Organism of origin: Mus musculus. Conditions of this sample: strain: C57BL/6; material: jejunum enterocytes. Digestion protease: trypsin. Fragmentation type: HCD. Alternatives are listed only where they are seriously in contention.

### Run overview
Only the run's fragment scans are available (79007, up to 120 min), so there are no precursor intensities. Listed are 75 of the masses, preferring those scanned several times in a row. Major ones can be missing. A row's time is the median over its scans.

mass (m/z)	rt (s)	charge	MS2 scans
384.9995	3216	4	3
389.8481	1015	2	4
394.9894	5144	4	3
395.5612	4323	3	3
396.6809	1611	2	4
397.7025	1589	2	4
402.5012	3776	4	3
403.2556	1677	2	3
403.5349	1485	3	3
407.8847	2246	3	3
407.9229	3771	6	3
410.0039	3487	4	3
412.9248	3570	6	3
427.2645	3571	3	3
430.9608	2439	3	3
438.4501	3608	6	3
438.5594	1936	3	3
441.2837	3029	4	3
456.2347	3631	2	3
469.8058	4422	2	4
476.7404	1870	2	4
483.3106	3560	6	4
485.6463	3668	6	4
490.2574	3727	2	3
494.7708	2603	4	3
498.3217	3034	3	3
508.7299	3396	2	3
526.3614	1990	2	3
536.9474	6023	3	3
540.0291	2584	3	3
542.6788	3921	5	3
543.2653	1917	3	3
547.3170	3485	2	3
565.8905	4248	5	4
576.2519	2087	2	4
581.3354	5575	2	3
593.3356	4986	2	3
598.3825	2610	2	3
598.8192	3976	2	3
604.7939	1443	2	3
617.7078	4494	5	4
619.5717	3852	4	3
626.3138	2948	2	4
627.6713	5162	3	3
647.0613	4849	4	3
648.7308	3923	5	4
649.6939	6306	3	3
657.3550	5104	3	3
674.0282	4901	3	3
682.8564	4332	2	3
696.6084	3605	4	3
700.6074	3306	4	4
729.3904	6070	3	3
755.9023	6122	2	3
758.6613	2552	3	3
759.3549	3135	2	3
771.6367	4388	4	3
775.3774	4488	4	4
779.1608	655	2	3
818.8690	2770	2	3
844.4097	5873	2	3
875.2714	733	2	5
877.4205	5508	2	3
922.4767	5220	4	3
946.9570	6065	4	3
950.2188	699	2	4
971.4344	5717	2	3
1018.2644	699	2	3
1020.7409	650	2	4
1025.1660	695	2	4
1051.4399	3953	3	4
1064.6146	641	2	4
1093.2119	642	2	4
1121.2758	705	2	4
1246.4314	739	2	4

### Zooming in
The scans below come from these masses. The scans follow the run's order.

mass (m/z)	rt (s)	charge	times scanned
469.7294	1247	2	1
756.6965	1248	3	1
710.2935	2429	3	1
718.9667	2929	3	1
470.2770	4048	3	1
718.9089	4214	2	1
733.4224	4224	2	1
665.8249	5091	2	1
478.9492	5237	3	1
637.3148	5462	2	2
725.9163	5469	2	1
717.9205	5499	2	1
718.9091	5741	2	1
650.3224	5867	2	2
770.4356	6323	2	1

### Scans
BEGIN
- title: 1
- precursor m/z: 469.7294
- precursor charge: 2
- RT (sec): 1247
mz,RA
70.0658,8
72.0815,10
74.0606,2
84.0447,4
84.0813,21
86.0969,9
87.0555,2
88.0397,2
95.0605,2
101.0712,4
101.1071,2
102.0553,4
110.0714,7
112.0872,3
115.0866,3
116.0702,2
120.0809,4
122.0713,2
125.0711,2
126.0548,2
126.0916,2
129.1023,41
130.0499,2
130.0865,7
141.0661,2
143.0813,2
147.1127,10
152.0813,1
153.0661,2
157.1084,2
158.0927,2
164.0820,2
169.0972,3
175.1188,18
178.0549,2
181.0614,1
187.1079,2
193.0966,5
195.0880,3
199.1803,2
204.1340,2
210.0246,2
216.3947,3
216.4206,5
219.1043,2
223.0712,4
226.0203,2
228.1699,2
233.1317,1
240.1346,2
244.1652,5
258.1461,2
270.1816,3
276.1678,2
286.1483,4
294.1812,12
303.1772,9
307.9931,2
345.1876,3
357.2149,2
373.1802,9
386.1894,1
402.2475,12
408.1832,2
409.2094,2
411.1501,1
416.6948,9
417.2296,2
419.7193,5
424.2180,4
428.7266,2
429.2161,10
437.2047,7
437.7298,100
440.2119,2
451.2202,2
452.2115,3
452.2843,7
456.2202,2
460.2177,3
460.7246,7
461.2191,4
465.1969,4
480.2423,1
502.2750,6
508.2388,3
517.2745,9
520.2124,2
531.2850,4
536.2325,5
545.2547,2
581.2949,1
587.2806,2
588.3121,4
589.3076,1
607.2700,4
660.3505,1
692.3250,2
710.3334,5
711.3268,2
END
Proposed peptide: RTDM[+15.9949]PFR
Confidence: leaning
Fragment ions: 70.0658: imm. P, 74.0606: imm. T, 88.0397: imm. D, 112.0872: imm. R-NH3, 120.0809: imm. F, 157.1084: y1-H2O, 158.0927: y1-NH3, 175.1188: y1, 345.1876: a3, 373.1802: b3, 437.7298: precursor-CH4SO^2, 456.2202: b4-CH4SO, 460.7246: precursor-H2O^2, 461.2191: precursor-NH3^2, 502.2750: y4-CH4SO, 520.2124: b4

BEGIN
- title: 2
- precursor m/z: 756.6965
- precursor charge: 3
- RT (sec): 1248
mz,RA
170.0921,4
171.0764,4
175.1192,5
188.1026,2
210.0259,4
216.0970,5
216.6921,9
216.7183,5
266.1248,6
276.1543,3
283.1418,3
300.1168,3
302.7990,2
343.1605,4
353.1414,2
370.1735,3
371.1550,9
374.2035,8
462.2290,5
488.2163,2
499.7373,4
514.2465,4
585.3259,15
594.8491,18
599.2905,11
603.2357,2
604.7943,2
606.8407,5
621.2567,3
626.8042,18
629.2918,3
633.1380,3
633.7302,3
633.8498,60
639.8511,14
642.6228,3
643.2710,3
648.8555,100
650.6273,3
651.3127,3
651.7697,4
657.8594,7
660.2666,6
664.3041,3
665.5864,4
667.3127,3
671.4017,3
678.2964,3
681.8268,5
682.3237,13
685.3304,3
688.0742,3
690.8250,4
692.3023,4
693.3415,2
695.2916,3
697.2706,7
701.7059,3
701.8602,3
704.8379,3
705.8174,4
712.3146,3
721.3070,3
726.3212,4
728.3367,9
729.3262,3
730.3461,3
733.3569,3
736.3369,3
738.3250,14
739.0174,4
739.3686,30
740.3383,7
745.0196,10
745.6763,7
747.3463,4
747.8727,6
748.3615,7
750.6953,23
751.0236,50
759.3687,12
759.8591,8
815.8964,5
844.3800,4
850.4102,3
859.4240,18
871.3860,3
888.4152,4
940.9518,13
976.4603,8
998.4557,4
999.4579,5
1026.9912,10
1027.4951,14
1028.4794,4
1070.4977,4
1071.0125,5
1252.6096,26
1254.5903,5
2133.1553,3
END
Proposed peptide: QSTAYSLHQPQGNKEHGTER
Confidence: confident
Fragment ions: 175.1192: y1, 188.1026: a2, 216.0970: b2, 283.1418: internal PQG, 300.1168: b3-NH3, 370.1735: b4-H2O, 371.1550: b4-NH3, 462.2290: y4, 499.7373: b9-H2O^2, 514.2465: y9^2, 599.2905: y5, 621.2567: b6-NH3, 626.8042: y11^2, 651.3127: y17^3, 681.8268: y12-H2O^2, 682.3237: y12-NH3^2, 690.8250: y12^2, 728.3367: y6, 733.3569: b7-H2O, 750.6953: precursor-H2O^3, 751.0236: precursor-NH3^3, 759.3687: y13^2, 815.8964: y14^2, 850.4102: y15-H2O^2, 859.4240: y15^2, 871.3860: b8-NH3, 888.4152: b8, 940.9518: y16^2, 976.4603: y17^2, 998.4557: b9-H2O, 999.4579: b9-NH3, 1026.9912: y18^2, 1027.4951: y9, 1070.4977: y19^2, 1252.6096: y11

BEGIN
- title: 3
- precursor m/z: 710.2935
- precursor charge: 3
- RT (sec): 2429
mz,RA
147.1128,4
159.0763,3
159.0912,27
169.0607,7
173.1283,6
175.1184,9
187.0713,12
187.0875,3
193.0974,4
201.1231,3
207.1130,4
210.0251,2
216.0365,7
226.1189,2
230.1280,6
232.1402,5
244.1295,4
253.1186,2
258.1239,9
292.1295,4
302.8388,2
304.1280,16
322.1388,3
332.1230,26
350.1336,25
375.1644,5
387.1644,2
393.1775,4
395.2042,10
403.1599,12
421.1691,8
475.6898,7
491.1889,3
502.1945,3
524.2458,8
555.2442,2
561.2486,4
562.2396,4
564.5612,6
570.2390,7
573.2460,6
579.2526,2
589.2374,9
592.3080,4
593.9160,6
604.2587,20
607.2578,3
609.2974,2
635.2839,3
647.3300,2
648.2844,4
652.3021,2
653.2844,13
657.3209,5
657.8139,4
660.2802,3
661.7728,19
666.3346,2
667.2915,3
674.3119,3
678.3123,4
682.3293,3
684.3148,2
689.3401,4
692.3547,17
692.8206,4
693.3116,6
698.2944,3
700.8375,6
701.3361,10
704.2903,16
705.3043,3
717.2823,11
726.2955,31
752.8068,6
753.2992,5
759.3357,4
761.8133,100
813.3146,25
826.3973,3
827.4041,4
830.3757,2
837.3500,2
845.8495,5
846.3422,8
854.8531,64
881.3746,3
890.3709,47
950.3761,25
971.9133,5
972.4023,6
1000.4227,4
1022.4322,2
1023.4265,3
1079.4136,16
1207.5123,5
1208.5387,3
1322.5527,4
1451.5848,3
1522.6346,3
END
Proposed peptide: EGYAWAEDKEHC[+57.0215]EEYGR
Confidence: confident
Fragment ions: 159.0763: a2, 159.0912: imm. W, 169.0607: b2-H2O, 175.1184: y1, 187.0713: b2, 230.1280: internal AW-CO, 232.1402: y2, 244.1295: internal DK, 258.1239: internal AW, 292.1295: internal GYA, 322.1388: a3, 332.1230: b3-H2O, 350.1336: b3, 387.1644: internal WAE, 393.1775: a4, 395.2042: y3, 403.1599: b4-H2O, 421.1691: b4, 475.6898: y7^2, 502.1945: internal WAED, 524.2458: y4, 579.2526: a5, 589.2374: b5-H2O, 593.9160: y14^3, 604.2587: y9^2, 607.2578: b5, 635.2839: y5-H2O, 653.2844: y5, 660.2802: b6-H2O, 661.7728: y10^2, 704.2903: precursor-H2O^3, 717.2823: y11-H2O^2, 726.2955: y11^2, 752.8068: y12-H2O^2, 753.2992: y12-NH3^2, 761.8133: y12^2, 813.3146: y6, 845.8495: y13-H2O^2, 846.3422: y13-NH3^2, 854.8531: y13^2, 881.3746: y14-H2O^2, 890.3709: y14^2, 950.3761: y7, 971.9133: y15^2, 1000.4227: y16^2, 1079.4136: y8, 1207.5123: y9, 1322.5527: y10, 1451.5848: y11, 1522.6346: y12

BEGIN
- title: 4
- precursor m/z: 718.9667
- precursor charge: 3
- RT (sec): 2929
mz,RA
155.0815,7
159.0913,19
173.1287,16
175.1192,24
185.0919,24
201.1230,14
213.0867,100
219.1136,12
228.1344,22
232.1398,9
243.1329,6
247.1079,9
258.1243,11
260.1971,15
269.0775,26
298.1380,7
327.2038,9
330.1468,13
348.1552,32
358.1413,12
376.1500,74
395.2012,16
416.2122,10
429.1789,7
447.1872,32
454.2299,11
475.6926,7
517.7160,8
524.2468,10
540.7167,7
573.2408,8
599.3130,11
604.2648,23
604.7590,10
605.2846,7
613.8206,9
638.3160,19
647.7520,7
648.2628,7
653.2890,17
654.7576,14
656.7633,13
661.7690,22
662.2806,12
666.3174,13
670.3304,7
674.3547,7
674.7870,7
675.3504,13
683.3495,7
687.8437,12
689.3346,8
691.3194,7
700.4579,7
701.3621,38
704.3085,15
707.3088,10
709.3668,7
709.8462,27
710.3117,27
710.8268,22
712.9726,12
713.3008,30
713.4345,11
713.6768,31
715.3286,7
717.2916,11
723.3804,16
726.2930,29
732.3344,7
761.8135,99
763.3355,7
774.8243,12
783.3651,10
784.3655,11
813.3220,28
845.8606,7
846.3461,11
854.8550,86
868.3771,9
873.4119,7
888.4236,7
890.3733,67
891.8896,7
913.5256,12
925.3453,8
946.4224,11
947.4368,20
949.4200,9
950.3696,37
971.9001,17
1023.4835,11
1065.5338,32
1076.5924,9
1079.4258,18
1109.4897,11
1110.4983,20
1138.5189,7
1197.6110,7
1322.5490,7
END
Compared with scan 3, this peptide measures about 26.02 Da heavier. Shared peaks include that scan's y9^2, y10, y10^2, y11^2, y12^2, y13^2, y14^2 and y15^2. Moved by the same mass: that scan's b2 to 213.0867, b3 to 376.1500, b4 to 447.1872.
Proposed peptide: [+26.0157]-EGYAWAEDKEHC[+57.0215]EEYGR
Confidence: fairly confident
Fragment ions: 159.0913: imm. W, 175.1192: y1, 185.0919: a2, 213.0867: b2, 232.1398: y2, 258.1243: internal AW, 348.1552: a3, 358.1413: b3-H2O, 376.1500: b3, 395.2012: y3, 429.1789: b4-H2O, 447.1872: b4, 475.6926: y7^2, 524.2468: y4, 604.2648: y9^2, 653.2890: y5, 661.7690: y10^2, 704.3085: b6, 717.2916: y11-H2O^2, 726.2930: y11^2, 761.8135: y12^2, 813.3220: y6, 845.8606: y13-H2O^2, 846.3461: y13-NH3^2, 854.8550: y13^2, 890.3733: y14^2, 950.3696: y7, 971.9001: y15^2, 1079.4258: y8, 1322.5490: y10

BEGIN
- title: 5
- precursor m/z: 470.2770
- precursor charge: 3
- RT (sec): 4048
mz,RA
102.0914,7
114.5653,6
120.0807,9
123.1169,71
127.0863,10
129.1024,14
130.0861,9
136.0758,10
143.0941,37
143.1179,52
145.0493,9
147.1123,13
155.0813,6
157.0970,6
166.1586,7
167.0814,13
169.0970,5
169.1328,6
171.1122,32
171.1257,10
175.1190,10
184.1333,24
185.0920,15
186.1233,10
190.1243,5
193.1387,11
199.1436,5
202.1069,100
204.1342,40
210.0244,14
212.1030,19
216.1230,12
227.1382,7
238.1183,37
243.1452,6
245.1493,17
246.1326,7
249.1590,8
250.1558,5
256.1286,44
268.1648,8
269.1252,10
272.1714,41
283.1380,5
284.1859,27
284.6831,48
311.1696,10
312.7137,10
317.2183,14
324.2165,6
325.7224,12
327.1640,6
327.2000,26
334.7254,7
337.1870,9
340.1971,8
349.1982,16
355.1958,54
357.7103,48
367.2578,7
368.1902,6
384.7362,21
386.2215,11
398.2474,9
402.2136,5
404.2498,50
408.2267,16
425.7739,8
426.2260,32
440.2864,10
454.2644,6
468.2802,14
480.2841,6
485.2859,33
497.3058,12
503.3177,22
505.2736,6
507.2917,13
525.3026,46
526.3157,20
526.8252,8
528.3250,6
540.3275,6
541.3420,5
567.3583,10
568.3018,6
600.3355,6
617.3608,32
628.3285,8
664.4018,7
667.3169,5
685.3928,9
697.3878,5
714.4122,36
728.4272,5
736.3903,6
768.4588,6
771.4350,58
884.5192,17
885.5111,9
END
Proposed peptide: VAPSAVLGPNVSIGK
Confidence: confident
Fragment ions: 129.1024: y1-H2O, 130.0861: y1-NH3, 143.1179: a2, 147.1123: y1, 171.1122: b2, 186.1233: y2-H2O, 204.1342: y2, 238.1183: internal APS-H2O, 250.1558: b3-H2O, 256.1286: internal APS, 268.1648: b3, 269.1252: internal GPN, 311.1696: internal PNV, 317.2183: y3, 327.1640: internal APSA, 327.2000: a4, 337.1870: b4-H2O, 349.1982: y7-NH3^2, 355.1958: b4, 357.7103: y7^2, 368.1902: internal GPNV, 386.2215: y8^2, 404.2498: y4, 408.2267: b5-H2O, 468.2802: internal PSAVL, 497.3058: a6, 503.3177: y5, 507.2917: b6-H2O, 525.3026: b6, 600.3355: y6-NH3, 617.3608: y6, 697.3878: y7-NH3, 714.4122: y7, 771.4350: y8, 884.5192: y9

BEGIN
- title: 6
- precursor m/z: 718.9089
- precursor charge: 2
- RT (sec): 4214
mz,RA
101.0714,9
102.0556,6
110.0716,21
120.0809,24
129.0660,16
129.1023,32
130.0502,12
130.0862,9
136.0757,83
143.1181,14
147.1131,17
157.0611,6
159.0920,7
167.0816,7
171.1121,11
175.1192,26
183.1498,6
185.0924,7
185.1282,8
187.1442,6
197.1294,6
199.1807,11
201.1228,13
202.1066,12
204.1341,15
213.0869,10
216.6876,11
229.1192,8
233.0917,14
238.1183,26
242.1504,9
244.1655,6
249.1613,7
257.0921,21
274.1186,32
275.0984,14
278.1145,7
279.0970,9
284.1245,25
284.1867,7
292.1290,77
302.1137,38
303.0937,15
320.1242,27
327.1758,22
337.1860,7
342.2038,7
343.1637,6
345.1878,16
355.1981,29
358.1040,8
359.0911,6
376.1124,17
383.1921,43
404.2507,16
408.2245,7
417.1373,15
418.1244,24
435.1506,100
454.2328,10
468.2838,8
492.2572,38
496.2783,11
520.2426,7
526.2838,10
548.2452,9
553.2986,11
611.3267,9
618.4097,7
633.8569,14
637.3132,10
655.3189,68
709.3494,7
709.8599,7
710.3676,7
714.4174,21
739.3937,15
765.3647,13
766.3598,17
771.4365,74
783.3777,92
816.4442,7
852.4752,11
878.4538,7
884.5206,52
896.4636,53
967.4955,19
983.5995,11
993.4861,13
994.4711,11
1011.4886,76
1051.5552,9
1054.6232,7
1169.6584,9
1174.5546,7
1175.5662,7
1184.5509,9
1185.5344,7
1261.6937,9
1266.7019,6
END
Compared with scan 5, the neutral mass is about 27.99 Da heavier. Shared peaks include that scan's b2, y1, y2, y4, y7, y8 and y9. Shifted by that mass: scan 5's b4 to 383.1921, b6 to 553.2986.
Proposed peptide: VAPS[+27.9949]AVLGPNVSIGK
Confidence: fairly confident
Fragment ions: 129.1023: y1-H2O, 130.0862: y1-NH3, 143.1181: a2, 147.1131: y1, 171.1121: b2, 204.1341: y2, 355.1981: a4, 383.1921: b4, 404.2507: y4, 454.2328: b5, 553.2986: b6, 633.8569: y13^2, 714.4174: y7, 771.4365: y8, 884.5206: y9, 983.5995: y10, 1054.6232: y11, 1169.6584: y12, 1266.7019: y13

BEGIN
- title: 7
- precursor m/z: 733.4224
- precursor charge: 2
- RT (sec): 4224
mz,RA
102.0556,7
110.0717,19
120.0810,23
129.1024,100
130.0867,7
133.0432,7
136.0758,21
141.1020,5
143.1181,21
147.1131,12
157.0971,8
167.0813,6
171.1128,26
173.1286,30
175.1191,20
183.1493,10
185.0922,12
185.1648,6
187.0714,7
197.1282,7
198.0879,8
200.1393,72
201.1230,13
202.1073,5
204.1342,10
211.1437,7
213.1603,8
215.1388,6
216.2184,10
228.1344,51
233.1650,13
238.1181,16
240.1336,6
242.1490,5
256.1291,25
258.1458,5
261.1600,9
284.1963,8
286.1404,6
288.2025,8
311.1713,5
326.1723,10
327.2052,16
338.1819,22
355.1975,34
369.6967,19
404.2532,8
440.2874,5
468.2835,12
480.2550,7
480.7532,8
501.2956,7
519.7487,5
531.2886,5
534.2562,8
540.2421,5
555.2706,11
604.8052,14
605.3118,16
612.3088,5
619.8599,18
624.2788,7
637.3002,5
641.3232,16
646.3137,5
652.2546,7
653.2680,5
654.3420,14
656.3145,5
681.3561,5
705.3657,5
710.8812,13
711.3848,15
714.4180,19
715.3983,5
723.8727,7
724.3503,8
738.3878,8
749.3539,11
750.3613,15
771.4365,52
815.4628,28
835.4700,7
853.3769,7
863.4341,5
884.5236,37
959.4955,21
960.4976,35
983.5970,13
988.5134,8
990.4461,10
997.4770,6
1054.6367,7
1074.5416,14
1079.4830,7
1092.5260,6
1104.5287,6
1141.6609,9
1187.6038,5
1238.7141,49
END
Against scan 5, this peptide measures about 57.02 Da heavier. Recurring here: scan 5's y1, y2, y4, y7, y8 and y9. Moved by the same mass: that scan's b2 to 228.1344.
Proposed peptide: [+57.0215]-VAPSAVLGPNVSIGK
Confidence: fairly confident
Fragment ions: 129.1024: a1, 130.0867: y1-NH3, 147.1131: y1, 157.0971: b1, 200.1393: a2, 204.1342: y2, 228.1344: b2, 238.1181: internal APS-H2O, 240.1336: internal SAV-H2O, 256.1291: internal APS, 258.1458: internal SAV, 284.1963: internal AVL, 311.1713: internal PNV, 355.1975: internal PSAV, 404.2532: y4, 468.2835: internal PSAVL, 619.8599: y13^2, 714.4180: y7, 771.4365: y8, 884.5236: y9, 983.5970: y10, 1054.6367: y11, 1141.6609: y12, 1238.7141: y13

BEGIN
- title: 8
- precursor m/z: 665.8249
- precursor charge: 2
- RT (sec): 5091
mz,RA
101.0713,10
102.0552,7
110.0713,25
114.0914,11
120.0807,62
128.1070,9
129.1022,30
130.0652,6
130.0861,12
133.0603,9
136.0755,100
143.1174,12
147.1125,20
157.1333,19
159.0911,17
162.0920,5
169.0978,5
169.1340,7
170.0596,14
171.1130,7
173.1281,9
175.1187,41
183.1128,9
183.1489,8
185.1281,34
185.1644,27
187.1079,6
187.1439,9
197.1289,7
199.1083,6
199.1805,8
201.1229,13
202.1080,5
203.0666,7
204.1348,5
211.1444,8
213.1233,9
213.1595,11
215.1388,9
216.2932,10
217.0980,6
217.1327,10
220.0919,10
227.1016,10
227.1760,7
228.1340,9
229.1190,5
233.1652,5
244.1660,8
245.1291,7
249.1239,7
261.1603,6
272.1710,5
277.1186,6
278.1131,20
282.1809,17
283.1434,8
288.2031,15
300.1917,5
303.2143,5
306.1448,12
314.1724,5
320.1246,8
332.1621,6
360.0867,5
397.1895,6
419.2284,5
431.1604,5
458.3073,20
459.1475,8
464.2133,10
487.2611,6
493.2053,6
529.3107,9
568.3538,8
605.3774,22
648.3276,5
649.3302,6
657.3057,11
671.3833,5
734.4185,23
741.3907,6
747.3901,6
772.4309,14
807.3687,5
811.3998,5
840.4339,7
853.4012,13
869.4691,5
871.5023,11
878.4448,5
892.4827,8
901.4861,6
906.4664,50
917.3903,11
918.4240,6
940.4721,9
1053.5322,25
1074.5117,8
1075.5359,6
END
Proposed peptide: GGYFD[+57.0215]EFGIIR
Confidence: leaning
Fragment ions: 102.0552: imm. E, 120.0807: imm. F, 136.0755: imm. Y, 175.1187: y1, 278.1131: b3, 288.2031: y2, 458.3073: y4, 605.3774: y5, 657.3057: precursor-NH3^2, 734.4185: y6, 906.4664: y7, 1053.5322: y8

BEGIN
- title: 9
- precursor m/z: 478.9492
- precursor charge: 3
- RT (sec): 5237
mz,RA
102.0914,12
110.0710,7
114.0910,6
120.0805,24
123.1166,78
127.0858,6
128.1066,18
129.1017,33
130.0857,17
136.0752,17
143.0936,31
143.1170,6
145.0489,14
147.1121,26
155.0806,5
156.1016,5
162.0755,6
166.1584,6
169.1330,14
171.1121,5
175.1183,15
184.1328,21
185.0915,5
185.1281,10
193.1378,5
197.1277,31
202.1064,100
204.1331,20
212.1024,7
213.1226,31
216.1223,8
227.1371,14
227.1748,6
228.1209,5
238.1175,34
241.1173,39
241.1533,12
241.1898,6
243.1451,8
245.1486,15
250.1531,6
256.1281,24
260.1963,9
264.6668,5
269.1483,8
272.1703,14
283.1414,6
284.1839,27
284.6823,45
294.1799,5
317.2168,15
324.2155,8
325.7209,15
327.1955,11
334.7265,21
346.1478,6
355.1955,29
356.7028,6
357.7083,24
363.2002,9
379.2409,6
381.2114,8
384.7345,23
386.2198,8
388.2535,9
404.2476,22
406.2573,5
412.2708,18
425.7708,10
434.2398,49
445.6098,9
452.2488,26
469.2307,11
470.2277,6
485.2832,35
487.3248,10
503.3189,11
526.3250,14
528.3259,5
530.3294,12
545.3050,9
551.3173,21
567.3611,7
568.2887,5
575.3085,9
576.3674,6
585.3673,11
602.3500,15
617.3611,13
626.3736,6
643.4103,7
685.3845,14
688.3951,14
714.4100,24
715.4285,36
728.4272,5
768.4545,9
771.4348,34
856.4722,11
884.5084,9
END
Against scan 5, this peptide measures about 26.02 Da heavier. Shared peaks include scan 5's y4, y5, y6, y7, y7^2, y8, y8^2 and y9. Moved by the same mass: scan 5's b2 to 197.1277, b3 to 294.1799, b4 to 381.2114, b6 to 551.3173.
Proposed peptide: [+26.0157]-VAPSAVLGPNVSIGK
Confidence: fairly confident
Fragment ions: 129.1017: y1-H2O, 130.0857: y1-NH3, 147.1121: y1, 169.1330: a2, 197.1277: b2, 204.1331: y2, 238.1175: internal APS-H2O, 256.1281: internal APS, 294.1799: b3, 317.2168: y3, 355.1955: internal PSAV, 357.7083: y7^2, 363.2002: b4-H2O, 381.2114: b4, 386.2198: y8^2, 404.2476: y4, 434.2398: b5-H2O, 452.2488: b5, 503.3189: y5, 551.3173: b6, 617.3611: y6, 714.4100: y7, 771.4348: y8, 884.5084: y9

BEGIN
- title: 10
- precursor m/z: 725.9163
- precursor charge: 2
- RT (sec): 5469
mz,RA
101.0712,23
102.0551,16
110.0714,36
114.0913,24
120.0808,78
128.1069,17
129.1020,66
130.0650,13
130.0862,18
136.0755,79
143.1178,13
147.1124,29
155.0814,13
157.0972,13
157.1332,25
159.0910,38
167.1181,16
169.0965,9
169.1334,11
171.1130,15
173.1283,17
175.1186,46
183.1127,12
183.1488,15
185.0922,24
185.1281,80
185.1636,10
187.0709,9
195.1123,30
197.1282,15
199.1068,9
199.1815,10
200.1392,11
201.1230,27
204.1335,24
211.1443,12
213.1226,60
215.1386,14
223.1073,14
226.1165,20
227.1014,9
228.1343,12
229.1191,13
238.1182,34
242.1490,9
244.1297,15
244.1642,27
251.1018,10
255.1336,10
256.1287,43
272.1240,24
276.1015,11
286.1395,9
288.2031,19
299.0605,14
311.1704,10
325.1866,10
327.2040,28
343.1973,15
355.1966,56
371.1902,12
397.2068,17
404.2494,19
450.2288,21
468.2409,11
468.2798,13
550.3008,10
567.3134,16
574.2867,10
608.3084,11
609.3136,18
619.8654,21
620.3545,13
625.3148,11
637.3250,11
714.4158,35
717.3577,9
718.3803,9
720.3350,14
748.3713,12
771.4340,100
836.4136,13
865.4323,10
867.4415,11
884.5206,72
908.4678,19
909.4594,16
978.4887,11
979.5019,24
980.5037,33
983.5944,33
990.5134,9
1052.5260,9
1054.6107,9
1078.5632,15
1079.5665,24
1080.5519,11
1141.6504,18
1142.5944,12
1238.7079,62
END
Against scan 7, the neutral mass is about 15.01 Da lighter. Shared peaks include scan 7's y4, y7, y8, y9, y10, y12, y13 and y13^2. Shifted by that mass: scan 7's b2 to 213.1226.
Proposed peptide: [+42.0106]-VAPSAVLGPNVSIGK
Confidence: fairly confident
Fragment ions: 114.0913: a1, 129.1020: y1-H2O, 130.0862: y1-NH3, 147.1124: y1, 185.1281: a2, 195.1123: b2-H2O, 204.1335: y2, 213.1226: b2, 238.1182: internal APS-H2O, 256.1287: internal APS, 311.1704: internal PNV, 355.1966: internal PSAV, 397.2068: b4, 404.2494: y4, 450.2288: b5-H2O, 468.2409: b5, 468.2798: internal PSAVL, 567.3134: b6, 619.8654: y13^2, 714.4158: y7, 771.4340: y8, 884.5206: y9, 983.5944: y10, 1054.6107: y11, 1141.6504: y12, 1238.7079: y13

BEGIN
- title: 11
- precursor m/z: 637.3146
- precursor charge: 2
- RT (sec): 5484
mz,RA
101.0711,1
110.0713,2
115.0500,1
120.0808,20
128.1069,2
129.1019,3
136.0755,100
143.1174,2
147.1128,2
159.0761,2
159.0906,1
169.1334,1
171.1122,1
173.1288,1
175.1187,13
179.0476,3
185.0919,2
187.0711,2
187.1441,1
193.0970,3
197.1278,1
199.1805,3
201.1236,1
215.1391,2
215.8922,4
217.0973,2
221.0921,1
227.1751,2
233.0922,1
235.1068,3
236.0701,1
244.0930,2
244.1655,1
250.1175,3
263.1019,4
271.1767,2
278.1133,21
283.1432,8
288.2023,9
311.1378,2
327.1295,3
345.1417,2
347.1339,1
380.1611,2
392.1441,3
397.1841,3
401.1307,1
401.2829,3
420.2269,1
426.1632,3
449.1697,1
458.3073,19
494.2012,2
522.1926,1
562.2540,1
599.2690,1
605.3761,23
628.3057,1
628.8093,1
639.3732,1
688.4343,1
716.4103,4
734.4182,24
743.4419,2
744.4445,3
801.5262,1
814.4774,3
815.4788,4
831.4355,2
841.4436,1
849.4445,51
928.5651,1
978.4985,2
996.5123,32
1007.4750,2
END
Proposed peptide: GGYFDEFGIIR
Confidence: confident
Fragment ions: 115.0500: b2, 120.0808: imm. F, 136.0755: imm. Y, 143.1174: internal GI-CO, 171.1122: internal GI, 175.1187: y1, 193.0970: internal GY-CO, 199.1805: internal II-CO, 221.0921: internal GY, 227.1751: internal II, 235.1068: internal FD-CO, 250.1175: a3, 263.1019: internal FD, 271.1767: y2-NH3, 278.1133: b3, 283.1432: internal YF-CO, 288.2023: y2, 311.1378: internal YF, 392.1441: internal FDE, 401.2829: y3, 426.1632: internal YFD, 458.3073: y4, 522.1926: b5-H2O, 605.3761: y5, 628.3057: precursor-H2O^2, 628.8093: precursor-H2O^2 isotope, 716.4103: y6-H2O, 734.4182: y6, 831.4355: y7-H2O, 849.4445: y7, 978.4985: y8-H2O, 996.5123: y8

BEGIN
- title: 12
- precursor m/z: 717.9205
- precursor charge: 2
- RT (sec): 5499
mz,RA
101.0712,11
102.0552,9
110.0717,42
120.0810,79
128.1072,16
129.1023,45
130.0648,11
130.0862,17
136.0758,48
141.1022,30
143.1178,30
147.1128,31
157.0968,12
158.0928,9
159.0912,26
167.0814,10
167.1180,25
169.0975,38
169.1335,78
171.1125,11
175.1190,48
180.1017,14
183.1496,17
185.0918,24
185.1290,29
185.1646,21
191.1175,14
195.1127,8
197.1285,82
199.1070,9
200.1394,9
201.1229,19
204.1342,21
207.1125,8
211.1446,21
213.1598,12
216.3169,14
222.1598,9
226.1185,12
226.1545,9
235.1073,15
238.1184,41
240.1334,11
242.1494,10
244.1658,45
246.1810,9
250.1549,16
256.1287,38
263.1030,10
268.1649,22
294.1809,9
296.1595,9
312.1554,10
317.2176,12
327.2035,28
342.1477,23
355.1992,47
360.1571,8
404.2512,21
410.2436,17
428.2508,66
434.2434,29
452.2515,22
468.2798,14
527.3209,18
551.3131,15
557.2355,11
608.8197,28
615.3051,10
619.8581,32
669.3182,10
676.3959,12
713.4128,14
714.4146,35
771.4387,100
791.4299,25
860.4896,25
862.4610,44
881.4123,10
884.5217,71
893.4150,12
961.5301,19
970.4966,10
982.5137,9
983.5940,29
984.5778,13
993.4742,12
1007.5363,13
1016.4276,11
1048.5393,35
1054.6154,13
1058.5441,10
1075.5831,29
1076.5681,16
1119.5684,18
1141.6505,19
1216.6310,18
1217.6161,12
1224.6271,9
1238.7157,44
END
The same neutral mass as scan 9, in a different charge state, but 4 min later. The peaks in common include that scan's b6, y1, y2, y3, y4, y7, y8 and y9.
Proposed peptide: [+26.0157]-VAPSAVLGPNVSIGK
Confidence: fairly confident
Fragment ions: 129.1023: y1-H2O, 130.0862: y1-NH3, 147.1128: y1, 169.1335: a2, 197.1285: b2, 204.1342: y2, 238.1184: internal APS-H2O, 256.1287: internal APS, 268.1649: internal LGP, 294.1809: b3, 317.2176: y3, 355.1992: internal PSAV, 404.2512: y4, 434.2434: b5-H2O, 452.2515: b5, 468.2798: internal PSAVL, 551.3131: b6, 619.8581: y13^2, 714.4146: y7, 771.4387: y8, 884.5217: y9, 983.5940: y10, 1054.6154: y11, 1141.6505: y12, 1238.7157: y13

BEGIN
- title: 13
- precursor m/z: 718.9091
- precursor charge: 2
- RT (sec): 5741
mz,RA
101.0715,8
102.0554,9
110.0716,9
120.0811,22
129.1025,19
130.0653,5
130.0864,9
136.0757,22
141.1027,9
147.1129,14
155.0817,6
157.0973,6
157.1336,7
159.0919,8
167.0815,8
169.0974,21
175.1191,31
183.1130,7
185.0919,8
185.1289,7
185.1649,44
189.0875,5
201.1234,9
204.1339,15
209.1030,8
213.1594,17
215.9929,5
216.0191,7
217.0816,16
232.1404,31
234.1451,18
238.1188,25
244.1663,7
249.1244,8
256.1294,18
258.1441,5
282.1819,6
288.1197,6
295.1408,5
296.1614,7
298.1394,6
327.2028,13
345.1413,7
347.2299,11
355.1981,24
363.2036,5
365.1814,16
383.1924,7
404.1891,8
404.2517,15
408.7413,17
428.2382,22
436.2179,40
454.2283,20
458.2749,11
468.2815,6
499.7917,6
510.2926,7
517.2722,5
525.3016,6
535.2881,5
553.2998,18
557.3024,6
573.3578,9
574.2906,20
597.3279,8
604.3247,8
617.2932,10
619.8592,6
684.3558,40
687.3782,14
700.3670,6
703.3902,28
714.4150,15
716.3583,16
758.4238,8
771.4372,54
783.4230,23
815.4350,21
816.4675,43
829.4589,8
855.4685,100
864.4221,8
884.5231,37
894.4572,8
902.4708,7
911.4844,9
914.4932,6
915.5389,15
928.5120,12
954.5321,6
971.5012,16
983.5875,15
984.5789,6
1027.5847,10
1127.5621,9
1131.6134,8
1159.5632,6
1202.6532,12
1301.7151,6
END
The same precursor as scan 6, but 25 min later. A modification may sit on another residue here, which would move the fragments between the two sites. The peaks in common include that scan's b6, y1, y2, y4, y7, y8, y9 and y10.
Proposed peptide: [+27.9949]-VAPSAVLGPNVSIGK
Confidence: fairly confident
Fragment ions: 129.1025: y1-H2O, 130.0864: y1-NH3, 147.1129: y1, 204.1339: y2, 238.1188: internal APS-H2O, 256.1294: internal APS, 258.1441: internal SAV, 296.1614: b3, 355.1981: a4, 365.1814: b4-H2O, 383.1924: b4, 404.2517: y4, 436.2179: b5-H2O, 454.2283: b5, 468.2815: internal PSAVL, 525.3016: a6, 535.2881: b6-H2O, 553.2998: b6, 619.8592: y13^2, 714.4150: y7, 771.4372: y8, 884.5231: y9, 983.5875: y10

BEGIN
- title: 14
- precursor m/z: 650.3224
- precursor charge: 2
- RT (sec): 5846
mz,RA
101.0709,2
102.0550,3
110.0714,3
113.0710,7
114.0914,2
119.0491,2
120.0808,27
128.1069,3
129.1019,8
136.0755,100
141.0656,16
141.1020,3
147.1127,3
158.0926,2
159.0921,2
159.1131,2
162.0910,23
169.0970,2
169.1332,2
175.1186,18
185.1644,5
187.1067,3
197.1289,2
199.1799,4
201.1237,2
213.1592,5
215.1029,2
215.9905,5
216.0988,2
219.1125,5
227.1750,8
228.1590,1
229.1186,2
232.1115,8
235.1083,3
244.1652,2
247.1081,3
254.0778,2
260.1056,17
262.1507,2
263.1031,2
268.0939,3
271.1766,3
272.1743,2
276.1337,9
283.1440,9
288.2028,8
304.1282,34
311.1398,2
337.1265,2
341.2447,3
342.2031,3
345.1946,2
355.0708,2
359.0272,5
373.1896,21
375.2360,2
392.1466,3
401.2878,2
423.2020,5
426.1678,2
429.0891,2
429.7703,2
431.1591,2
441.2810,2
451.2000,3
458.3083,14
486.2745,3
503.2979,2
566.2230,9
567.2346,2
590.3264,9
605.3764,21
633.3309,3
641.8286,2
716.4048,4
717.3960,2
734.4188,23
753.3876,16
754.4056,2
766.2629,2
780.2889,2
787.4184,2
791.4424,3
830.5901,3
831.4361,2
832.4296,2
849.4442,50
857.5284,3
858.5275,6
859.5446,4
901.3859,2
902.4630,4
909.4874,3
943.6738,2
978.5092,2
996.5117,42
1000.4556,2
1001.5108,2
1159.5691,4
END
Against scan 11, the neutral mass is about 26.02 Da heavier. Recurring here: scan 11's y1, y2, y3, y4, y5, y6, y7 and y8. Moved by the same mass: scan 11's b2 to 141.0656, b3 to 304.1282.
Proposed peptide: [+26.0157]-GGYFDEFGIIR
Confidence: fairly confident
Fragment ions: 102.0550: imm. E, 113.0710: a2, 120.0808: imm. F, 136.0755: imm. Y, 141.0656: b2, 158.0926: y1-NH3, 175.1186: y1, 199.1799: internal II-CO, 227.1750: internal II, 235.1083: internal FD-CO, 263.1031: internal FD, 271.1766: y2-NH3, 276.1337: a3, 283.1440: internal YF-CO, 288.2028: y2, 304.1282: b3, 311.1398: internal YF, 392.1466: internal FDE, 401.2878: y3, 423.2020: a4, 426.1678: internal YFD, 441.2810: y4-NH3, 451.2000: b4, 458.3083: y4, 566.2230: b5, 605.3764: y5, 716.4048: y6-H2O, 717.3960: y6-NH3, 734.4188: y6, 831.4361: y7-H2O, 849.4442: y7, 978.5092: y8-H2O, 996.5117: y8, 1159.5691: y9

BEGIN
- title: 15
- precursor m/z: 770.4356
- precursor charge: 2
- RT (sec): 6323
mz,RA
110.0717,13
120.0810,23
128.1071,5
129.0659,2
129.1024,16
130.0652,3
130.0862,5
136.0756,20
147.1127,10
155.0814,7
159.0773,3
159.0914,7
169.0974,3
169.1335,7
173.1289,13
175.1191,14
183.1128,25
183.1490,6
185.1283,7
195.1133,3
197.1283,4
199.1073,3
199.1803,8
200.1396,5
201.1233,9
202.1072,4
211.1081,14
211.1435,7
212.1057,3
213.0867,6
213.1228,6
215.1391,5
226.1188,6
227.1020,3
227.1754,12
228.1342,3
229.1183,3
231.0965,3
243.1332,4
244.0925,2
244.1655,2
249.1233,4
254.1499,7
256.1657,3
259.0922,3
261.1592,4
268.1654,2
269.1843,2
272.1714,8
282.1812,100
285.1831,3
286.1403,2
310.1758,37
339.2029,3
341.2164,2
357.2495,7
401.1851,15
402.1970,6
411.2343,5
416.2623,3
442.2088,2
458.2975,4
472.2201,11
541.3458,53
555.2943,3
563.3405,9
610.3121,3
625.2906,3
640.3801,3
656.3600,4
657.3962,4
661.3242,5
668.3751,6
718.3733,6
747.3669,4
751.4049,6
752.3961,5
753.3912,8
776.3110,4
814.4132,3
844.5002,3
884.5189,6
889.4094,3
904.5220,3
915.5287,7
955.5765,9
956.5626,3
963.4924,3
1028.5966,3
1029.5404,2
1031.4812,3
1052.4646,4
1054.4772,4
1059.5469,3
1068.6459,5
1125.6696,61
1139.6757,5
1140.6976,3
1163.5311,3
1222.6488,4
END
Proposed peptide: [+26.0157]-AGVM[+15.9949]ALANLLQIQR
Confidence: tentative
Fragment ions: 155.0814: b2, 175.1191: y1, 254.1499: b3, 401.1851: b4, 416.2623: y3, 472.2201: b5, 640.3801: y5-NH3, 657.3962: y5, 884.5189: y7, 955.5765: y8, 1068.6459: y9, 1139.6757: y10

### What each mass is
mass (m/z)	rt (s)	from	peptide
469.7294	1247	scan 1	RTDM[+15.9949]PFR (uncertain)
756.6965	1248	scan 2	QSTAYSLHQPQGNKEHGTER
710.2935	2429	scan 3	EGYAWAEDKEHC[+57.0215]EEYGR
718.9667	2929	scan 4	[+26.0157]-EGYAWAEDKEHC[+57.0215]EEYGR
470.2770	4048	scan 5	VAPSAVLGPNVSIGK
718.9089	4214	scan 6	VAPS[+27.9949]AVLGPNVSIGK
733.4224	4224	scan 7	[+57.0215]-VAPSAVLGPNVSIGK
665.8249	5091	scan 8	GGYFD[+57.0215]EFGIIR (uncertain)
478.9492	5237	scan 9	[+26.0157]-VAPSAVLGPNVSIGK
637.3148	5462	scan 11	GGYFDEFGIIR
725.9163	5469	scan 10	[+42.0106]-VAPSAVLGPNVSIGK
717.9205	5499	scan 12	[+26.0157]-VAPSAVLGPNVSIGK
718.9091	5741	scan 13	[+27.9949]-VAPSAVLGPNVSIGK
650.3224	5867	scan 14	[+26.0157]-GGYFDEFGIIR
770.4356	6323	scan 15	[+26.0157]-AGVM[+15.9949]ALANLLQIQR (only a guess)